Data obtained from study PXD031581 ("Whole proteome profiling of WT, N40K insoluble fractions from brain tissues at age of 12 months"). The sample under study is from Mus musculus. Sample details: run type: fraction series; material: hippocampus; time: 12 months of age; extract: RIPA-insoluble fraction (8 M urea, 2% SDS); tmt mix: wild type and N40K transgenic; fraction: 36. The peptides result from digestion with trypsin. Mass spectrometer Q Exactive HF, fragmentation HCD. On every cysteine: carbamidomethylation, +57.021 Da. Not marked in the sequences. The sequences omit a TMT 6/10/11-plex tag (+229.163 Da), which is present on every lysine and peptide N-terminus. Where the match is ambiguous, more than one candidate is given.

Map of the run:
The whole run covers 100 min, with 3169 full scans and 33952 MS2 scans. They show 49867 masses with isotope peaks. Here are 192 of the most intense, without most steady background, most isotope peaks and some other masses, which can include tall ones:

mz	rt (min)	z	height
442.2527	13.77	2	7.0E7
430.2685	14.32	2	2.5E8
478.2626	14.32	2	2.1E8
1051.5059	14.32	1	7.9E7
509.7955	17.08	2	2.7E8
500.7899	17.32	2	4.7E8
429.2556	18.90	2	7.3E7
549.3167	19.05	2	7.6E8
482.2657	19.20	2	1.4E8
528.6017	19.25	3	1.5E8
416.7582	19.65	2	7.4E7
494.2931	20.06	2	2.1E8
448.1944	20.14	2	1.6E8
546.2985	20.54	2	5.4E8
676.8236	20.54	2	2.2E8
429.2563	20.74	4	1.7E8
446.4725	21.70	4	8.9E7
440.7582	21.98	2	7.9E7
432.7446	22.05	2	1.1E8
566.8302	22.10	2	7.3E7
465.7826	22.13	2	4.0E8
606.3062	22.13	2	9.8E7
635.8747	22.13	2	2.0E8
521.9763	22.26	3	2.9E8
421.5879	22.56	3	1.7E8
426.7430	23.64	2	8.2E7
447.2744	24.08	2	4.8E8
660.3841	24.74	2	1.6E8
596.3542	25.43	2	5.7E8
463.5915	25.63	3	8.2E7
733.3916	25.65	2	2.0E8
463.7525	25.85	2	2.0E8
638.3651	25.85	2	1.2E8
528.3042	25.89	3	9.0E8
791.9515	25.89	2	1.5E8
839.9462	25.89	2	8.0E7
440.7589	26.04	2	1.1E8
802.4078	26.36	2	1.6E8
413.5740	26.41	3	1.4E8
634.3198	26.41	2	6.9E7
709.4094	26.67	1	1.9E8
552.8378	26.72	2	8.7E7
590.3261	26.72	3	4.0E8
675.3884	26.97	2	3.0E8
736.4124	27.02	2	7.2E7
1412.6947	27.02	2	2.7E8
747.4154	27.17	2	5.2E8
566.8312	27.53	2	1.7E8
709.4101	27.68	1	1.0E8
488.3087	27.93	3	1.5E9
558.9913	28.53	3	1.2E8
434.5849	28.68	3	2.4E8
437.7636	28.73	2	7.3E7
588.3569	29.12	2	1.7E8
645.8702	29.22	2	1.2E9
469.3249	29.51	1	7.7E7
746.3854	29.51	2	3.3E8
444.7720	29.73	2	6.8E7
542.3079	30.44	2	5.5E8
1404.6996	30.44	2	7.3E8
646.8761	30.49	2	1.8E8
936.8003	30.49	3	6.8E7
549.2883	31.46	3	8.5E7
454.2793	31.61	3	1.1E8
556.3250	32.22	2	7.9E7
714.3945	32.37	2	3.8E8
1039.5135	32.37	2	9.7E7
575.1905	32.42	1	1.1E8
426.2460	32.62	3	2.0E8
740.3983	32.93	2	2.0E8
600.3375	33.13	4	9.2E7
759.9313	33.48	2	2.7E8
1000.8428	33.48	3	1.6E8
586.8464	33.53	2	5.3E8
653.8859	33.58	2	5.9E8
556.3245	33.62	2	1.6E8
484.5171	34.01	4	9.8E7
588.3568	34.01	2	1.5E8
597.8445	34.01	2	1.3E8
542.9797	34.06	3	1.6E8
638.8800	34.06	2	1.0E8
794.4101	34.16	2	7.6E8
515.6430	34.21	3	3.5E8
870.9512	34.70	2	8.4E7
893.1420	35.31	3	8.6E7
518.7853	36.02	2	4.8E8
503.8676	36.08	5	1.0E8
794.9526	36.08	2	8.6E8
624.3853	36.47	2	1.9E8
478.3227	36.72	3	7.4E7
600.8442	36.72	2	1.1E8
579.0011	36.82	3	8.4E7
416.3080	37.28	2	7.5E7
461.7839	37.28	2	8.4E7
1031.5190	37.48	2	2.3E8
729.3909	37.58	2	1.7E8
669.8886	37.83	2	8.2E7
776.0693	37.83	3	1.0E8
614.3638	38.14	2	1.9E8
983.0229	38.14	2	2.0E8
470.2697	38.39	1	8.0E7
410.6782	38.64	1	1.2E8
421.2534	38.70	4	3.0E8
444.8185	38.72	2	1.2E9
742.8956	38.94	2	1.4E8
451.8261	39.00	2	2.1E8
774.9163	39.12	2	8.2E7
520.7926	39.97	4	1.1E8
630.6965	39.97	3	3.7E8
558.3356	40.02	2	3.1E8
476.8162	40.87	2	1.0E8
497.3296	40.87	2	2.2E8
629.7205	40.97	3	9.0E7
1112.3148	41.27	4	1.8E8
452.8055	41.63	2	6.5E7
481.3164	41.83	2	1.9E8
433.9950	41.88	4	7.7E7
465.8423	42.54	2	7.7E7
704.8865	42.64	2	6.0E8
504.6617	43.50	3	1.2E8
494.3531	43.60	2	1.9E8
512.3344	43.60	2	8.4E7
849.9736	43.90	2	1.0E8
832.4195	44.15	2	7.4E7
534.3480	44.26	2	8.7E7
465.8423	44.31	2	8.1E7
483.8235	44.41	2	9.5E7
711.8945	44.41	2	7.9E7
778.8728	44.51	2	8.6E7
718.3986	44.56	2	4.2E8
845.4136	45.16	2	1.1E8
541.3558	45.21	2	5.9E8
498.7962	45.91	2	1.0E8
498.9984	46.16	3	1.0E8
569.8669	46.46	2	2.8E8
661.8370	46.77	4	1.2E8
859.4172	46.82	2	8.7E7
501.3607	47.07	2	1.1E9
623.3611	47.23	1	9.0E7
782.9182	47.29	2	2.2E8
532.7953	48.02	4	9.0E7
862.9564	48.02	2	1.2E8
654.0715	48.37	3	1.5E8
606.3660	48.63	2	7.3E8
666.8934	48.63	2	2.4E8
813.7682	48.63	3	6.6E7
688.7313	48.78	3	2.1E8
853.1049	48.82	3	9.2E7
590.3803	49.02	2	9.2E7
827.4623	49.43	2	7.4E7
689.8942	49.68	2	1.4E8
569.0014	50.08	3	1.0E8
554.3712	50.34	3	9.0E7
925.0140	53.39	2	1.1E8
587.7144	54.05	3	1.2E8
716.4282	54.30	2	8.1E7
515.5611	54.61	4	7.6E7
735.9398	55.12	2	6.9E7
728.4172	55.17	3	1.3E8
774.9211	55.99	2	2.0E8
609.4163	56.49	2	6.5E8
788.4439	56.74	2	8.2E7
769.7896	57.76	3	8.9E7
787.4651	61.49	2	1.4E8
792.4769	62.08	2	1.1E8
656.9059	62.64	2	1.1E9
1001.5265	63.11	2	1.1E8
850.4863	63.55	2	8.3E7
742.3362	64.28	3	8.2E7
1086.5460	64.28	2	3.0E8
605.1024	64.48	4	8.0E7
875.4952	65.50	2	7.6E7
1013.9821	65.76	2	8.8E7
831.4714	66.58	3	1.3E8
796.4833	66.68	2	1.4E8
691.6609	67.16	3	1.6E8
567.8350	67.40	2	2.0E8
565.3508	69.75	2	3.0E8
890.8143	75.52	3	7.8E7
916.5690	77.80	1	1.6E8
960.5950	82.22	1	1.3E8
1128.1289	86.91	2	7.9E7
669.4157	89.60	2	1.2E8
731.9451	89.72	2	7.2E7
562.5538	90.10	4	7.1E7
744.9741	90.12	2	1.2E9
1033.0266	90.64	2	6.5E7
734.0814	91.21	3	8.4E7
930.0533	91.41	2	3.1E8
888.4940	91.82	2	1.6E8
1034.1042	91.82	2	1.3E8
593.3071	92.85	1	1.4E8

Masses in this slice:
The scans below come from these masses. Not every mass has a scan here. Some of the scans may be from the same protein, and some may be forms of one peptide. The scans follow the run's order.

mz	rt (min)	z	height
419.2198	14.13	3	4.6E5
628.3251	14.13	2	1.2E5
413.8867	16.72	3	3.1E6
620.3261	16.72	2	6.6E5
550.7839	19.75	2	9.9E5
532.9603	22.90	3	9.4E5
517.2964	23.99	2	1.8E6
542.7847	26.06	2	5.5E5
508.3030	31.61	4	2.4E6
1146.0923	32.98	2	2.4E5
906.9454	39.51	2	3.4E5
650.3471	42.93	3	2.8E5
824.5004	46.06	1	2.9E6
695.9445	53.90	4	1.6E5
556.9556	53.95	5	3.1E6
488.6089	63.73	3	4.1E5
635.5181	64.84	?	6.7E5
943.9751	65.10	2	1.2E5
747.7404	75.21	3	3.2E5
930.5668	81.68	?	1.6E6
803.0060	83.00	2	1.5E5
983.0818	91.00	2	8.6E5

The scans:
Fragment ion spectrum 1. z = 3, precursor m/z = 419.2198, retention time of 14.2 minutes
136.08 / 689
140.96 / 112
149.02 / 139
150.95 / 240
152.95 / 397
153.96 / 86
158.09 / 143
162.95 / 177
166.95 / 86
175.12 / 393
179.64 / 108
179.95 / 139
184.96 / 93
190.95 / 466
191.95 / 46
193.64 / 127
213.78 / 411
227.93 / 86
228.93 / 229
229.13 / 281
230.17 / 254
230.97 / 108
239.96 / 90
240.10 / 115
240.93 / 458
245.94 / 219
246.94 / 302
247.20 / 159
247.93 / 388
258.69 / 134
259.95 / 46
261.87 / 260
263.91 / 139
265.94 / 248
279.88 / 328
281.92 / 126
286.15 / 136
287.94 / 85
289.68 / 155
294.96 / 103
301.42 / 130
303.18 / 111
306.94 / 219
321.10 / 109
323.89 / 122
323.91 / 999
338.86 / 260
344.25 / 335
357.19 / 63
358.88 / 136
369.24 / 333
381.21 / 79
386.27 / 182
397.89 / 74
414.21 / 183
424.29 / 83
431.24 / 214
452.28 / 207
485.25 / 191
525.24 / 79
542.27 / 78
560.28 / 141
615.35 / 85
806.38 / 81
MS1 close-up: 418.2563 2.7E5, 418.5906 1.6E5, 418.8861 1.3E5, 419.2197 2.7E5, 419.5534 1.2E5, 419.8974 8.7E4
Peptide: RM[Oxidation]YEQQR
Conf.: secure, 99%
From: Charged multivesicular body protein 5 (Chmp5, Q9D7S9)
Ions assigned: 136.08 -> Y immonium, 175.12 -> y1, 230.17 -> intact tag, 431.24 -> y3, 414.21 -> y3-NH3, 386.27 -> b1, 158.09 -> y1-NH3, 560.28 -> y4, 286.15 -> y2-NH3, 193.64 -> b1++, 303.18 -> y2, 806.38 -> y6-CH4SO, 542.27 -> y4-H2O, 397.89 -> p-CH4SO+++

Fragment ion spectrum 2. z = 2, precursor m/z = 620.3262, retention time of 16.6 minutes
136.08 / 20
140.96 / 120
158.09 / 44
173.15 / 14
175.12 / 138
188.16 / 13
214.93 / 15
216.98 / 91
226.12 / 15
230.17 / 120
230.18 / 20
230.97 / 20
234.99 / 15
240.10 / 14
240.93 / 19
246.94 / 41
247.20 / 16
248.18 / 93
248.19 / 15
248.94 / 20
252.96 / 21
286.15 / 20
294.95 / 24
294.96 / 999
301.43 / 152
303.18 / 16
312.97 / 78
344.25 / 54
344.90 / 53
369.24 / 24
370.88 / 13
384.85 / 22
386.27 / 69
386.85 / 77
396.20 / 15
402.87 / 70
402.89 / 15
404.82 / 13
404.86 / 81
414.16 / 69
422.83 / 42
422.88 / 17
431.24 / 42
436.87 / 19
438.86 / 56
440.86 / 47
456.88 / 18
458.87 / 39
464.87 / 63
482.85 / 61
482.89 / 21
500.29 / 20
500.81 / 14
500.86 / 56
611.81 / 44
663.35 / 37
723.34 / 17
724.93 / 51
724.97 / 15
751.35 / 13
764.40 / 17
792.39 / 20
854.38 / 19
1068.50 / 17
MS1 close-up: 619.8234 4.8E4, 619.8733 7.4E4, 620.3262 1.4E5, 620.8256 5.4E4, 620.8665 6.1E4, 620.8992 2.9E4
Relative to scan 1, the neutral mass is about 16.00 Da lighter. The peaks in common include scan 1's b1, y1, y2 and y3.
Peptide: RMYEQQR
Conf.: probable, 90%
From: Charged multivesicular body protein 5 (Chmp5, Q9D7S9)
Ions assigned: 175.12 -> y1, 230.17 -> intact tag, 386.27 -> b1, 611.81 -> p-NH3++, 158.09 -> y1-NH3, 431.24 -> y3, 663.35 -> b3-NH3, 286.15 -> y2-NH3, 136.08 -> Y immonium, 500.29 -> b2-NH3, 792.39 -> b4-NH3, 854.38 -> y6, 723.34 -> y5, 303.18 -> y2

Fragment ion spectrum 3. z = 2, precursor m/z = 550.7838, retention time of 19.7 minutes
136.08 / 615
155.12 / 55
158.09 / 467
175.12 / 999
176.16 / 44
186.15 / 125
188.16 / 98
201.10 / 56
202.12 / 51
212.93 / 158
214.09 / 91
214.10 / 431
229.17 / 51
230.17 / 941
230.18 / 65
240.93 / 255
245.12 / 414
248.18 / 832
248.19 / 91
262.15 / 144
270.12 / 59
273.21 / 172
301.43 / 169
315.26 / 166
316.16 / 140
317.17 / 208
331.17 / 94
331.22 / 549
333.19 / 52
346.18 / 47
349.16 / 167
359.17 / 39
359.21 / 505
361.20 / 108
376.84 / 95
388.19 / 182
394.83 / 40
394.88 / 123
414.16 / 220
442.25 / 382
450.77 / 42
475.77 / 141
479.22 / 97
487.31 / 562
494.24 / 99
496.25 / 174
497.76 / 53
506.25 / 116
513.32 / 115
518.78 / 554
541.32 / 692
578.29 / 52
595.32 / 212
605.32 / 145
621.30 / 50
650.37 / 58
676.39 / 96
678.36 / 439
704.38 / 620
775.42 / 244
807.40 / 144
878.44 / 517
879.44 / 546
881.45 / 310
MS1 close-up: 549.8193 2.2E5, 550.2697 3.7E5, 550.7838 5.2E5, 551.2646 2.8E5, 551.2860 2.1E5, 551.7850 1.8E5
Peptide: EM[Oxidation]VYASR
Conf.: secure, 99%
From: SRC kinase signaling inhibitor 1 (Srcin1, Q9QWI6)
Ions assigned: 175.12 -> y1, 230.17 -> intact tag, 541.32 -> b3-CH4SO, 704.38 -> b4-CH4SO, 136.08 -> Y immonium, 518.78 -> p-CH4SO++, 331.22 -> a1, 359.21 -> b1, 158.09 -> y1-NH3, 678.36 -> y6-CH4SO, 245.12 -> y2-NH3, 442.25 -> b2-CH4SO, 775.42 -> b5-CH4SO, 595.32 -> y5, 496.25 -> y4, 605.32 -> b3, 262.15 -> y2, 316.16 -> y3-NH3, 506.25 -> b2, 479.22 -> y4-NH3, 333.19 -> y3, 578.29 -> y5-NH3

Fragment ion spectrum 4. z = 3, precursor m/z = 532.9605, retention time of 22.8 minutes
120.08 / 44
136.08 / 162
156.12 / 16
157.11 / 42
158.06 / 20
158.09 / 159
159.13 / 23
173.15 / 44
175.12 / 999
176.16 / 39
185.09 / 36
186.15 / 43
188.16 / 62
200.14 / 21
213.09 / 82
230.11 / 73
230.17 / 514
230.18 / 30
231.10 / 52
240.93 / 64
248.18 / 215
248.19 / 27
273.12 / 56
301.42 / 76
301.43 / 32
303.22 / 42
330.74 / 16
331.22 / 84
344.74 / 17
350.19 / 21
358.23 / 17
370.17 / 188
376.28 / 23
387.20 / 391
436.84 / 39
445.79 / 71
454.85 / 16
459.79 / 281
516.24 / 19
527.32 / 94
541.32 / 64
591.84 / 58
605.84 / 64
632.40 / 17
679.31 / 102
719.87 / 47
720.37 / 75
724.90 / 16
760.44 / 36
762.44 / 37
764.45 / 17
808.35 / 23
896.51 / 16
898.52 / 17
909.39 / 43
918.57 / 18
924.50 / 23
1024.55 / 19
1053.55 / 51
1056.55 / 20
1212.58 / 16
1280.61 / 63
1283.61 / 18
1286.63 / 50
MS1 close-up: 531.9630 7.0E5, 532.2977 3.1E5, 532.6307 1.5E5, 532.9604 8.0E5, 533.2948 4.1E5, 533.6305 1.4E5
Peptide: TKTEYEPDR
Conf.: secure, 99%
From: Neuronal vesicle trafficking-associated protein 1 (Nsg1, Q62092)
Ions assigned: 175.12 -> y1, 230.17 -> intact tag, 387.20 -> y3, 459.79 -> b4++, 370.17 -> y3-NH3, 136.08 -> Y immonium, 158.09 -> y1-NH3, 679.31 -> y5, 331.22 -> b1, 213.09 -> internal PD, 541.32 -> b5++, 605.84 -> b6++, 273.12 -> y2-NH3, 231.10 -> internal TE, 909.39 -> y7, 303.22 -> a1, 157.11 -> y1-H2O, 185.09 -> internal PD-CO, 808.35 -> y6, 516.24 -> y4, 918.57 -> b4, 344.74 -> b2++

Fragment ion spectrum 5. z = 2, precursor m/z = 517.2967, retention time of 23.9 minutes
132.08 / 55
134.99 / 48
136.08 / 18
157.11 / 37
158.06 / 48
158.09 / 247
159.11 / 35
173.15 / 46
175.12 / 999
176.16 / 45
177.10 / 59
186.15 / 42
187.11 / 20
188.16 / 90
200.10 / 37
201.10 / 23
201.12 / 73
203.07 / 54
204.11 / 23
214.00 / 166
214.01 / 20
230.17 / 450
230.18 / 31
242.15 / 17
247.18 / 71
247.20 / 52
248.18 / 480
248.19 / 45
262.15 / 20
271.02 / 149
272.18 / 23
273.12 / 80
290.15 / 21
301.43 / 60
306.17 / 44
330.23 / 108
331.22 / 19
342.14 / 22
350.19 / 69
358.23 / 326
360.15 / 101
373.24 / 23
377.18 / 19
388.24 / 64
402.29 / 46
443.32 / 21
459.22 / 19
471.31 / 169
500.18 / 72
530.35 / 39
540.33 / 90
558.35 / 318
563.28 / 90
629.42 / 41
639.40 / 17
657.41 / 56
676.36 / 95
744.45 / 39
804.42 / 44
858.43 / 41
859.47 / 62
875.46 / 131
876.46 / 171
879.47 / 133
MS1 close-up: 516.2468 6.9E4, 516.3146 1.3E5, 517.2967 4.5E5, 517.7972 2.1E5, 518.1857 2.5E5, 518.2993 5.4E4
Peptide: QLSVSDR
Conf.: secure, 99%
From: Ubiquitin carboxyl-terminal hydrolase 24 (Usp24, B1AY13)
Ions assigned: 175.12 -> y1, 230.17 -> intact tag, 358.23 -> b1, 558.35 -> b3, 158.09 -> y1-NH3, 471.31 -> b2, 330.23 -> a1, 360.15 -> y3-NH3, 676.36 -> y6, 563.28 -> y5, 540.33 -> b3-H2O, 273.12 -> y2-NH3, 201.12 -> internal LS, 859.47 -> b6, 657.41 -> b4, 203.07 -> internal SD, 629.42 -> a4, 530.35 -> a3, 744.45 -> b5, 157.11 -> y1-H2O, 159.11 -> internal SV-CO, 443.32 -> a2, 290.15 -> y2, 187.11 -> internal SV, 459.22 -> y4-NH3, 377.18 -> y3, 639.40 -> b4-H2O

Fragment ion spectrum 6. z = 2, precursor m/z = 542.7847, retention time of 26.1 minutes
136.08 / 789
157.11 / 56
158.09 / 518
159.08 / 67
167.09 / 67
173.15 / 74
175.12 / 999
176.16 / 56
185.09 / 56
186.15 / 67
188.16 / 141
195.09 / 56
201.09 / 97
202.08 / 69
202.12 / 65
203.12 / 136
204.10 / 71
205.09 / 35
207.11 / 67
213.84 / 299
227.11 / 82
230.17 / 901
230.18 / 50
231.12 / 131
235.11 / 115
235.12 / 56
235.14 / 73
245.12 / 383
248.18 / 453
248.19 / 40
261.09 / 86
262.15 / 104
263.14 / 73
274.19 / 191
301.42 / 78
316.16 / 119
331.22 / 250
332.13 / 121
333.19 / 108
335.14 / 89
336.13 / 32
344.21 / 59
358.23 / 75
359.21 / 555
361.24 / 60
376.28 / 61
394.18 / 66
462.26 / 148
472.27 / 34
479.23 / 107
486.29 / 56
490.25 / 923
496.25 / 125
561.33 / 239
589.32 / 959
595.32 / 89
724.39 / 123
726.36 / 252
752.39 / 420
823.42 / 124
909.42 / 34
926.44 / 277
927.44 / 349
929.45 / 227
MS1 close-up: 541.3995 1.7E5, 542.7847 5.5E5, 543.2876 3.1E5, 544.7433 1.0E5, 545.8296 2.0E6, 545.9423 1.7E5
Compared with scan 3, this peptide measures about 16.00 Da lighter. The peaks in common include scan 3's b1, y1, y2, y3, y4 and y5. Shifted by that mass: scan 3's b2 to 490.25, b3 to 589.32.
Peptide: EMVYASR
Conf.: probable, 90%
From: SRC kinase signaling inhibitor 1 (Srcin1, Q9QWI6)
Ions assigned: 175.12 -> y1, 589.32 -> b3, 490.25 -> b2, 230.17 -> intact tag, 136.08 -> Y immonium, 359.21 -> b1, 158.09 -> y1-NH3, 752.39 -> b4, 245.12 -> y2-NH3, 726.36 -> y6, 331.22 -> a1, 561.33 -> a3, 462.26 -> a2, 203.12 -> internal MV-CO, 231.12 -> internal MV, 496.25 -> y4, 823.42 -> b5, 724.39 -> a4, 316.16 -> y3-NH3, 235.11 -> internal YA, 333.19 -> y3, 479.23 -> y4-NH3, 262.15 -> y2, 595.32 -> y5, 263.14 -> internal VY, 235.14 -> internal VY-CO, 207.11 -> internal YA-CO, 159.08 -> internal AS, 394.18 -> internal MVY, 157.11 -> y1-H2O

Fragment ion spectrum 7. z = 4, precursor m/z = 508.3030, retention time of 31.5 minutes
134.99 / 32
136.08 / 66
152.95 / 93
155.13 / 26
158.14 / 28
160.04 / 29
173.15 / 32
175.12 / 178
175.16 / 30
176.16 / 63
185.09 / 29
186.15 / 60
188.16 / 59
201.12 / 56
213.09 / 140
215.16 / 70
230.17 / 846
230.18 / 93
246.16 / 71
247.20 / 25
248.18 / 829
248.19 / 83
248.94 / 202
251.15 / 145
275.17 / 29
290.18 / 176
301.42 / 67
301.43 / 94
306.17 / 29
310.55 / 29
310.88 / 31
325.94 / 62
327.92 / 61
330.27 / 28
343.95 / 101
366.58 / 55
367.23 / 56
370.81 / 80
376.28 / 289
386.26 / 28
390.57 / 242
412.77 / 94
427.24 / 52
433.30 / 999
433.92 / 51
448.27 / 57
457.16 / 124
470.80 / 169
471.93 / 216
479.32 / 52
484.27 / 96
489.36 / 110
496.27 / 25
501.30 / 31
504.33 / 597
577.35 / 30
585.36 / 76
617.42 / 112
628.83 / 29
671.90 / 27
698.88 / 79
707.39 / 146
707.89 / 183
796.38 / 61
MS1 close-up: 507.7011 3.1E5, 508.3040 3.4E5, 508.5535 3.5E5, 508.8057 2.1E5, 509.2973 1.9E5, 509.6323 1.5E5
Peptide: RDVKPDEDLAGK
Conf.: secure, 99%
From: SRC kinase signaling inhibitor 1 (Srcin1, Q9QWI6)
Ions assigned: 433.30 -> y2, 230.17 -> intact tag, 504.33 -> y3, 376.28 -> y1, 390.57 -> b6+++, 471.93 -> b8+++, 707.89 -> b8++ M+1, 470.80 -> b4-NH3++, 707.39 -> b8++, 251.15 -> b2++, 457.16 -> internal PDED, 617.42 -> y4, 484.27 -> b2-NH3, 698.88 -> b8-NH3++, 585.36 -> b6++, 479.32 -> b4++, 501.30 -> b2

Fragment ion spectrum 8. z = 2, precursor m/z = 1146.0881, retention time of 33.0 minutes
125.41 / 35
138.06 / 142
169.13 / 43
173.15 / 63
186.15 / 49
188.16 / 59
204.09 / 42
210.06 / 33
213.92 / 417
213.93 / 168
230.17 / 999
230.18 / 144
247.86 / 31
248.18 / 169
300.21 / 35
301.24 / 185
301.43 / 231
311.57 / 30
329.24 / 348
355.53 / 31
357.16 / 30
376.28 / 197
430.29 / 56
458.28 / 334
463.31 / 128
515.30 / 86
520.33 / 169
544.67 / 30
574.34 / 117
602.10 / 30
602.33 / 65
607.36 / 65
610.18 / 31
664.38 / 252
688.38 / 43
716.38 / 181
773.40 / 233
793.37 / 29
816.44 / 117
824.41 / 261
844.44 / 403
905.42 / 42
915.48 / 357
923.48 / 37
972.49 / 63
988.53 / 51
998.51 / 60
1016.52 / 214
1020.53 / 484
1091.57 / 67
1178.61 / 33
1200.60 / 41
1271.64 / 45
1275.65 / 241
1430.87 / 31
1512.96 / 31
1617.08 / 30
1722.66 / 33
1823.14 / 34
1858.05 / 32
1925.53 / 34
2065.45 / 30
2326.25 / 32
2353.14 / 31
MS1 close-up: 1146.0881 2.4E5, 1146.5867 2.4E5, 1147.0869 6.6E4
Peptide: VEGSNGAATPSAPVCGSGSK
Conf.: secure, 99%
From: SRC kinase signaling inhibitor 1 (Srcin1, Q9QWI6)
Ions assigned: 230.17 -> intact tag, 1020.53 -> y8, 844.44 -> b7, 915.48 -> b8, 329.24 -> b1, 458.28 -> b2, 824.41 -> y6, 664.38 -> y5, 1275.65 -> y11, 773.40 -> b6, 1016.52 -> b9, 376.28 -> y1, 301.24 -> a1, 716.38 -> b5, 520.33 -> y3, 463.31 -> y2, 574.34 -> a4, 816.44 -> a7, 515.30 -> b3, 1091.57 -> y9, 602.33 -> b4, 607.36 -> y4, 998.51 -> b9-H2O, 430.29 -> a2, 988.53 -> a9, 1271.64 -> b12, 688.38 -> a5, 1200.60 -> b11, 923.48 -> y7, 1178.61 -> y10, 357.16 -> internal PVC

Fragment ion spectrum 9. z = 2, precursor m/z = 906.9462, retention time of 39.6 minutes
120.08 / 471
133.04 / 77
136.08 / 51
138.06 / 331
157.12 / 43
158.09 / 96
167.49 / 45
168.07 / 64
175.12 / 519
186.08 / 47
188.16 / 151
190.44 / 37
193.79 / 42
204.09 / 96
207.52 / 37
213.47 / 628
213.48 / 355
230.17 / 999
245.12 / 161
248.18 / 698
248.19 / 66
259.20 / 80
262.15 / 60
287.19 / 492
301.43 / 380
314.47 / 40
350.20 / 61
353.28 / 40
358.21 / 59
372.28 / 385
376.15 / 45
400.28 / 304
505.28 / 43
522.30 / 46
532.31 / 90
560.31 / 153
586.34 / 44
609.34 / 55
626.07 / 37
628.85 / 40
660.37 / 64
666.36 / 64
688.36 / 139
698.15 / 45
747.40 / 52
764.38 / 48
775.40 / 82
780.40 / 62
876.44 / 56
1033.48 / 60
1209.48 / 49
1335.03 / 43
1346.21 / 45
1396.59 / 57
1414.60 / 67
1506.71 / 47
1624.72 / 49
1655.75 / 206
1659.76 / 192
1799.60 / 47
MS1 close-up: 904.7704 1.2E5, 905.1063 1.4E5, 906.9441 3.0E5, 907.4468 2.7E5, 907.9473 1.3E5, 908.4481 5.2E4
Peptide: GICQSEENGSFLSR
Conf.: secure, 99%
From: DENN domain-containing protein 10 (Dennd10, Q9D8N2)
Ions assigned: 230.17 -> intact tag, 175.12 -> y1, 287.19 -> b1, 120.08 -> F immonium, 372.28 -> a2, 400.28 -> b2, 245.12 -> y2-NH3, 560.31 -> b3, 688.36 -> b4, 158.09 -> y1-NH3, 532.31 -> a3, 775.40 -> b5, 259.20 -> a1, 133.04 -> C(cam) immonium, 666.36 -> y6, 660.37 -> a4, 780.40 -> y7, 1033.48 -> b7, 262.15 -> y2, 358.21 -> y3-NH3, 1396.59 -> y12-NH3, 609.34 -> y5, 747.40 -> a5, 522.30 -> y4, 505.28 -> y4-NH3

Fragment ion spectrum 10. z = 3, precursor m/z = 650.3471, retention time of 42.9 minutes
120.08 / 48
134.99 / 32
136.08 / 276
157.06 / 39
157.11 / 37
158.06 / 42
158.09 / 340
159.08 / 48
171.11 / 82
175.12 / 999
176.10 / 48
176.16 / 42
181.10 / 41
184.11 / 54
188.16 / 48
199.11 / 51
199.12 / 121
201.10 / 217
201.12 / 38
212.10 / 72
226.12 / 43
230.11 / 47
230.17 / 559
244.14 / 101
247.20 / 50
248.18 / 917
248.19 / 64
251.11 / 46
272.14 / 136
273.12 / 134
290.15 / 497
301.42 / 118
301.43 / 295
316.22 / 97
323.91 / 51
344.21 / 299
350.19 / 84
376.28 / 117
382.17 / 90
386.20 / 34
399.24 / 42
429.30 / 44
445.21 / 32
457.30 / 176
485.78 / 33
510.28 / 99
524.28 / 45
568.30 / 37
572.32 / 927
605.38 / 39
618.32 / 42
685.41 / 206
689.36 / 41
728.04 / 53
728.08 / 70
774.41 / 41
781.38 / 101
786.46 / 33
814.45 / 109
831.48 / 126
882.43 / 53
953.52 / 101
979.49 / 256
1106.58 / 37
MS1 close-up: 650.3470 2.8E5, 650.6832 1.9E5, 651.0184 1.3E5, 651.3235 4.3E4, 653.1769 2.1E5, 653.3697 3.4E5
Peptide: NLDIERPTYTNLN[Deamidated]R
Conf.: secure, 98%
From: Tubulin alpha-1A chain (Tuba1a, P68369) (or a close relative)
Ions assigned: 175.12 -> y1, 572.32 -> b3, 230.17 -> intact tag, 290.15 -> y2, 158.09 -> y1-NH3, 344.21 -> b1, 136.08 -> Y immonium, 979.49 -> y8, 685.41 -> b4, 457.30 -> b2, 272.14 -> y2-H2O, 273.12 -> y2-NH3, 814.45 -> b5, 953.52 -> b6-NH3, 781.38 -> y6, 316.22 -> a1, 171.11 -> internal PT-CO, 882.43 -> y7, 199.11 -> internal PT, 429.30 -> a2, 399.24 -> internal IER, 618.32 -> y5, 689.36 -> y11++, 181.10 -> internal PT-H2O, 157.11 -> y1-H2O, 568.30 -> y9++, 386.20 -> y3-NH3, 485.78 -> b6++, 786.46 -> a5

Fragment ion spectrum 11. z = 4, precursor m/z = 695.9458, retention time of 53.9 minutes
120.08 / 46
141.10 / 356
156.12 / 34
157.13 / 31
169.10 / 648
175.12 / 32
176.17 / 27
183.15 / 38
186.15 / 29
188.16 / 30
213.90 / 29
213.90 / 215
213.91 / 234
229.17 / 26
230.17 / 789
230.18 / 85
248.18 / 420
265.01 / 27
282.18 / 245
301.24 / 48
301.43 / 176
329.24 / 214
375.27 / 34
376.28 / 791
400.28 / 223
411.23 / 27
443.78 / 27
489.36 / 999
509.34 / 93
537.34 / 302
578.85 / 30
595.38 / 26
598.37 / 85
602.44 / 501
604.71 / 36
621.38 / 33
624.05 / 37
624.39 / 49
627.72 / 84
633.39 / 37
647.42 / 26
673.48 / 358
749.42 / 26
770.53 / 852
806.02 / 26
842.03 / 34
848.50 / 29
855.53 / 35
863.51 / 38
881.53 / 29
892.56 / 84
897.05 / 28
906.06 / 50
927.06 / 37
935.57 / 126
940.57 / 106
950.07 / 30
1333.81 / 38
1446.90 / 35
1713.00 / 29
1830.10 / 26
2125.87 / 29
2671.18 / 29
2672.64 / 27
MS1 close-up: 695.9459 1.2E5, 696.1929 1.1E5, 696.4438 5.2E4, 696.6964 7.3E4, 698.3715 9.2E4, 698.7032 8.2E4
Peptide: VAHPIRPKPPSATSIPAILK
Conf.: secure, 99%
From: Pre-mRNA-processing factor 19 (Prpf19, Q99KP6)
Ions assigned: 489.36 -> y2, 770.53 -> y5, 376.28 -> y1, 230.17 -> intact tag, 169.10 -> internal PA, 602.44 -> y3, 673.48 -> y4, 141.10 -> internal PA-CO, 537.34 -> b3, 282.18 -> internal IPA, 400.28 -> b2, 329.24 -> b1, 940.57 -> b14-H2O++, 509.34 -> a3, 906.06 -> b13++, 301.24 -> a1, 633.39 -> b14+++, 855.53 -> b12++, 897.05 -> b13-H2O++, 443.78 -> b6-NH3++

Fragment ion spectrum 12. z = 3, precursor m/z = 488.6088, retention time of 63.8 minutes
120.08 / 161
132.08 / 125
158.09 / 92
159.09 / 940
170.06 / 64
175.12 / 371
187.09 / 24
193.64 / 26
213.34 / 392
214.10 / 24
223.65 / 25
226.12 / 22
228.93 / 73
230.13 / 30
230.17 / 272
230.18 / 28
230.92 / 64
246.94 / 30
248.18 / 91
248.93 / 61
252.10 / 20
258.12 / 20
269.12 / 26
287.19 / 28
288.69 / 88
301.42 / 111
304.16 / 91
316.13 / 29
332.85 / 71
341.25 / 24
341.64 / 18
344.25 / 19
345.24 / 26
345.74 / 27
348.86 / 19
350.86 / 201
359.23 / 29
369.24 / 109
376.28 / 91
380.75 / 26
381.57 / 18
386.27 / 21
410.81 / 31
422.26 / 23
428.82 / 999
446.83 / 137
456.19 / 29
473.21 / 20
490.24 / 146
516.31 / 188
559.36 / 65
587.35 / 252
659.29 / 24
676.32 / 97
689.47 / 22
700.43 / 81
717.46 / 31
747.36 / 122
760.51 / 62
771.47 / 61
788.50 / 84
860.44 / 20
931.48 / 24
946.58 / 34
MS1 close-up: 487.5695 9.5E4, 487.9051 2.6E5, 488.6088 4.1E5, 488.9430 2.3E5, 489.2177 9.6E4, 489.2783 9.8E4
Peptide: RFALAWWER
Conf.: secure, 99%
From: SRC kinase signaling inhibitor 1 (Srcin1, Q9QWI6)
Ions assigned: 159.09 -> W immonium, 175.12 -> y1, 230.17 -> intact tag, 587.35 -> b3-NH3, 516.31 -> b2-NH3, 120.08 -> F immonium, 490.24 -> y3, 747.36 -> y5, 676.32 -> y4, 158.09 -> y1-NH3, 304.16 -> y2, 788.50 -> b5, 700.43 -> b4-NH3, 760.51 -> a5, 771.47 -> b5-NH3, 717.46 -> b4, 230.13 -> internal AW-CO, 359.23 -> b4++, 316.13 -> internal WE, 193.64 -> b1++, 659.29 -> y4-NH3, 931.48 -> y7, 689.47 -> a4, 386.27 -> b1, 860.44 -> y6, 473.21 -> y3-NH3, 258.12 -> internal AW

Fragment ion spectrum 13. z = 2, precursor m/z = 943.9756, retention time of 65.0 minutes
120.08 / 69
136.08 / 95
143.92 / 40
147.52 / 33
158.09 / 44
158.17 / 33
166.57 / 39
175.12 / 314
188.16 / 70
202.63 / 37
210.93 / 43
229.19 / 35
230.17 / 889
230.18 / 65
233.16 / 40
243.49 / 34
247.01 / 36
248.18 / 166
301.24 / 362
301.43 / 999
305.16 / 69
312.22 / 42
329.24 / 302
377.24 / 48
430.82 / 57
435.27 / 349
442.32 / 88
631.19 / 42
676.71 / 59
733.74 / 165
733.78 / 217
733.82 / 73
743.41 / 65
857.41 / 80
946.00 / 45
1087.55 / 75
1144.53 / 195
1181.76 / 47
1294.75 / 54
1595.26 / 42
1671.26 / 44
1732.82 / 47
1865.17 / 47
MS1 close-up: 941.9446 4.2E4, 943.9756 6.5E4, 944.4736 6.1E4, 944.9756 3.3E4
Peptide: VIGEDGTEGYSDLFR
Conf.: secure, 99%
From: Kinesin-like protein KIF21B (Kif21b, Q9QXL1)
Ions assigned: 230.17 -> intact tag, 301.24 -> a1, 435.27 -> y3, 175.12 -> y1, 329.24 -> b1, 1144.53 -> y10, 136.08 -> Y immonium, 442.32 -> b2, 857.41 -> y7, 1087.55 -> b9, 305.16 -> y2-NH3, 120.08 -> F immonium, 743.41 -> b5, 158.09 -> y1-NH3

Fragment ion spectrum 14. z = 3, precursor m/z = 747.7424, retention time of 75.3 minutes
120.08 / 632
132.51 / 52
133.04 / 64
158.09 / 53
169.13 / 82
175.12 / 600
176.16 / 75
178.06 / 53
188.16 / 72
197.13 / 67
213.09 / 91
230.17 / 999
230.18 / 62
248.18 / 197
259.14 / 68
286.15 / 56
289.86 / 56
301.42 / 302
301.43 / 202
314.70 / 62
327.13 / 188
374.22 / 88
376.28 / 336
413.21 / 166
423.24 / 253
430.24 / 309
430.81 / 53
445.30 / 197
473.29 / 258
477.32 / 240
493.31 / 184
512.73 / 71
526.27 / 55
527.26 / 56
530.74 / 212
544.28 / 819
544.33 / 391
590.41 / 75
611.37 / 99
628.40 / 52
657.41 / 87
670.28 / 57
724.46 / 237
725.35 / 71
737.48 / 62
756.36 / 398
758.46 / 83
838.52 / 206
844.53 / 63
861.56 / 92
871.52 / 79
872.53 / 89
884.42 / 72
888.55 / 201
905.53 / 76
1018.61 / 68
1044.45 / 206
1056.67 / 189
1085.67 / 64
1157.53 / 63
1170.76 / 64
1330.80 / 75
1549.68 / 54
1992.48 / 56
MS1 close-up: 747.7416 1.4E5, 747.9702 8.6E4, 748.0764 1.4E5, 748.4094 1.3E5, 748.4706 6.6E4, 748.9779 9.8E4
Peptide: LRELFPVLCQPDNPSAR
Conf.: secure, 99%
From: ATP-dependent RNA helicase DHX8 (Dhx8, A2A4P0)
Ions assigned: 230.17 -> intact tag, 544.28 -> y5, 120.08 -> F immonium, 175.12 -> y1, 756.36 -> y7, 430.24 -> y4, 724.46 -> b4-NH3, 1044.45 -> y9, 888.55 -> b5, 327.13 -> internal PDN, 493.31 -> b6++, 413.21 -> y4-NH3, 611.37 -> b3-NH3, 213.09 -> internal PD, 169.13 -> internal PV-CO, 871.52 -> b5-NH3, 884.42 -> y8, 197.13 -> internal PV, 133.04 -> C(cam) immonium, 1157.53 -> y10, 314.70 -> b3++, 527.26 -> y5-NH3, 286.15 -> internal RE, 526.27 -> y5-H2O, 158.09 -> y1-NH3, 628.40 -> b3
Looks chimeric with: SGVAITFLTK (2+, m/z 747.97): 374.22 -> b2, 376.28 -> y1, 473.29 -> b3, 477.32 -> y2, 544.33 -> b4, 590.41 -> y3, 657.41 -> b5, 737.48 -> y4, 758.46 -> b6, 838.52 -> y5, 905.53 -> b7, 1018.61 -> b8

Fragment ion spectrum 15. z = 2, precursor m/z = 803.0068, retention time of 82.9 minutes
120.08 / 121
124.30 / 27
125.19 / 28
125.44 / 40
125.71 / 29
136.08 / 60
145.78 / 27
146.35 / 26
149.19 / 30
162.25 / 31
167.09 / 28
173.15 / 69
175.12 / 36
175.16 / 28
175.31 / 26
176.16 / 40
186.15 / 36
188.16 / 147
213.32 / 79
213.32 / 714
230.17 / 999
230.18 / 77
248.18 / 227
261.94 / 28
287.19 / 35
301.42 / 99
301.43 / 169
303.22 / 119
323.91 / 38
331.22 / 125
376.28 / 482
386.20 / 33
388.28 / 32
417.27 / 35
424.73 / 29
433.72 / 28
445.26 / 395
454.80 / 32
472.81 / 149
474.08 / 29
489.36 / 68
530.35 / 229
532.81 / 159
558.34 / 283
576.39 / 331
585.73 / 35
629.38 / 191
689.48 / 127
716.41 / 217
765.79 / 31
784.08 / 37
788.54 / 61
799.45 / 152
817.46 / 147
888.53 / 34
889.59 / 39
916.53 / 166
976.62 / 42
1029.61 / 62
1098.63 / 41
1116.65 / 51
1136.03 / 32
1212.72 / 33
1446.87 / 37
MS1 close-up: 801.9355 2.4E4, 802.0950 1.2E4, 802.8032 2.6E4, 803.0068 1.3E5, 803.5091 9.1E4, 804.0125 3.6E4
Peptide: TNLASTVLSLK
Conf.: secure, 99%
From: ATP-dependent RNA helicase DHX8 (Dhx8, A2A4P0)
Ions assigned: 230.17 -> intact tag, 376.28 -> y1, 445.26 -> b2, 576.39 -> y3, 558.34 -> b3, 530.35 -> a3, 716.41 -> b5, 629.38 -> b4, 916.53 -> b7, 799.45 -> b6-H2O, 817.46 -> b6, 689.48 -> y4, 331.22 -> b1, 303.22 -> a1, 489.36 -> y2, 1029.61 -> b8, 788.54 -> y5, 1116.65 -> b9, 976.62 -> y7, 1098.63 -> b9-H2O, 889.59 -> y6, 417.27 -> a2, 386.20 -> internal NLAS

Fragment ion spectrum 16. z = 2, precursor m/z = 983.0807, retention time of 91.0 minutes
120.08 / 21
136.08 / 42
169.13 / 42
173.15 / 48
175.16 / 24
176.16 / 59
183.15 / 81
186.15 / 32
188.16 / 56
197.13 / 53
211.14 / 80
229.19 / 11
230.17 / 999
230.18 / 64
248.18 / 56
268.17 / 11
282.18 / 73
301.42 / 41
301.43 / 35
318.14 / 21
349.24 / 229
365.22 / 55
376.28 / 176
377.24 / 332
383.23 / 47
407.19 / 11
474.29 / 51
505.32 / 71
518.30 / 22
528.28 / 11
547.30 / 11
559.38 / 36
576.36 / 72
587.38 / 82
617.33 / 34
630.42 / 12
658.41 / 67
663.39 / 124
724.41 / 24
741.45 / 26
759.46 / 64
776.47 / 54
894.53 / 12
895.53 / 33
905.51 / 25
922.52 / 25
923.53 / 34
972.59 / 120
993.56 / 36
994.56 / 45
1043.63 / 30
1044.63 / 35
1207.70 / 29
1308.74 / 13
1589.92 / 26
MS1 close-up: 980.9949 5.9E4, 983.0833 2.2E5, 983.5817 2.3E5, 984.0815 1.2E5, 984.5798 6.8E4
Peptide: FPLATYAPVISAEK
Conf.: secure, 99%
From: Tubulin alpha-1A chain (Tuba1a, P68369) (or a close relative)
Ions assigned: 230.17 -> intact tag, 377.24 -> b1, 349.24 -> a1, 376.28 -> y1, 663.39 -> y4, 972.59 -> y7, 587.38 -> b3, 183.15 -> internal PL-CO, 211.14 -> internal PL, 282.18 -> internal PLA, 576.36 -> y3, 505.32 -> y2, 658.41 -> b4, 759.46 -> b5, 776.47 -> y5, 197.13 -> internal PV, 474.29 -> b2, 383.23 -> internal PLAT, 994.56 -> b7 M+1, 169.13 -> internal PV-CO, 136.08 -> Y immonium, 559.38 -> a3, 993.56 -> b7, 1044.63 -> y8 M+1, 617.33 -> internal PLATYA, 1043.63 -> y8, 741.45 -> b5-H2O, 922.52 -> b6, 120.08 -> F immonium, 894.53 -> a6, 630.42 -> a4, 268.17 -> internal APV, 407.19 -> internal ATYA

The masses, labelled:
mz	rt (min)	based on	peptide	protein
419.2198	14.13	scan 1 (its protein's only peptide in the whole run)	RM[Oxidation]YEQQR	Chmp5 (rests on one peptide)
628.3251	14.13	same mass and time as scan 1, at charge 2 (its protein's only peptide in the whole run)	RM[Oxidation]YEQQR	Chmp5 (rests on one peptide)
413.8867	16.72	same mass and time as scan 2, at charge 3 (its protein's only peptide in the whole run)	RMYEQQR	Chmp5 (rests on one peptide)
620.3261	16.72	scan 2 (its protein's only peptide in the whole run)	RMYEQQR	Chmp5 (rests on one peptide)
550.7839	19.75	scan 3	EM[Oxidation]VYASR	Srcin1
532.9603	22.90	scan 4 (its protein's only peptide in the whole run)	TKTEYEPDR	Nsg1 (rests on one peptide)
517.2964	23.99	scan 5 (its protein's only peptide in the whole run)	QLSVSDR	Usp24 (rests on one peptide)
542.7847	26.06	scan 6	EMVYASR	Srcin1
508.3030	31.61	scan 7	RDVKPDEDLAGK	Srcin1
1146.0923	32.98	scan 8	VEGSNGAATPSAPVCGSGSK	Srcin1
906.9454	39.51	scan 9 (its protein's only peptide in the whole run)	GICQSEENGSFLSR	Dennd10 (rests on one peptide)
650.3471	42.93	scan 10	NLDIERPTYTNLN[Deamidated]R	Tuba1a (or a close relative)
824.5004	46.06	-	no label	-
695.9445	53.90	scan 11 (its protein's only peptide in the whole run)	VAHPIRPKPPSATSIPAILK	Prpf19 (rests on one peptide)
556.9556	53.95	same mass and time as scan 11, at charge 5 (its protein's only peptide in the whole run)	VAHPIRPKPPSATSIPAILK	Prpf19 (rests on one peptide)
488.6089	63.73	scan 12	RFALAWWER	Srcin1
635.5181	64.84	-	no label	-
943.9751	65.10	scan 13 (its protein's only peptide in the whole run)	VIGEDGTEGYSDLFR	Kif21b (rests on one peptide)
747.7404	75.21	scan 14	LRELFPVLCQPDNPSAR	Dhx8
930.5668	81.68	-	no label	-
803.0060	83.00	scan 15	TNLASTVLSLK	Dhx8
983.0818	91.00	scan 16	FPLATYAPVISAEK	Tuba1a (or a close relative)

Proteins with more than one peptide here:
- Scans 3, 6, 7, 8 and 12: 4 peptides of SRC kinase signaling inhibitor 1 (Srcin1, Q9QWI6). These scans cover residues 9-17, 348-354, 440-451 and 667-686 of its 1250 residues.
- Scans 10 and 16: 2 peptides of Tubulin alpha-1A chain (Tuba1a, P68369). These scans cover residues 216-229 and 267-280 of its 451 residues. Each could also come from a close relative.
- Scans 14 and 15: 2 peptides of ATP-dependent RNA helicase DHX8 (Dhx8, A2A4P0). These scans cover residues 115-131 and 947-957 of its 1244 residues.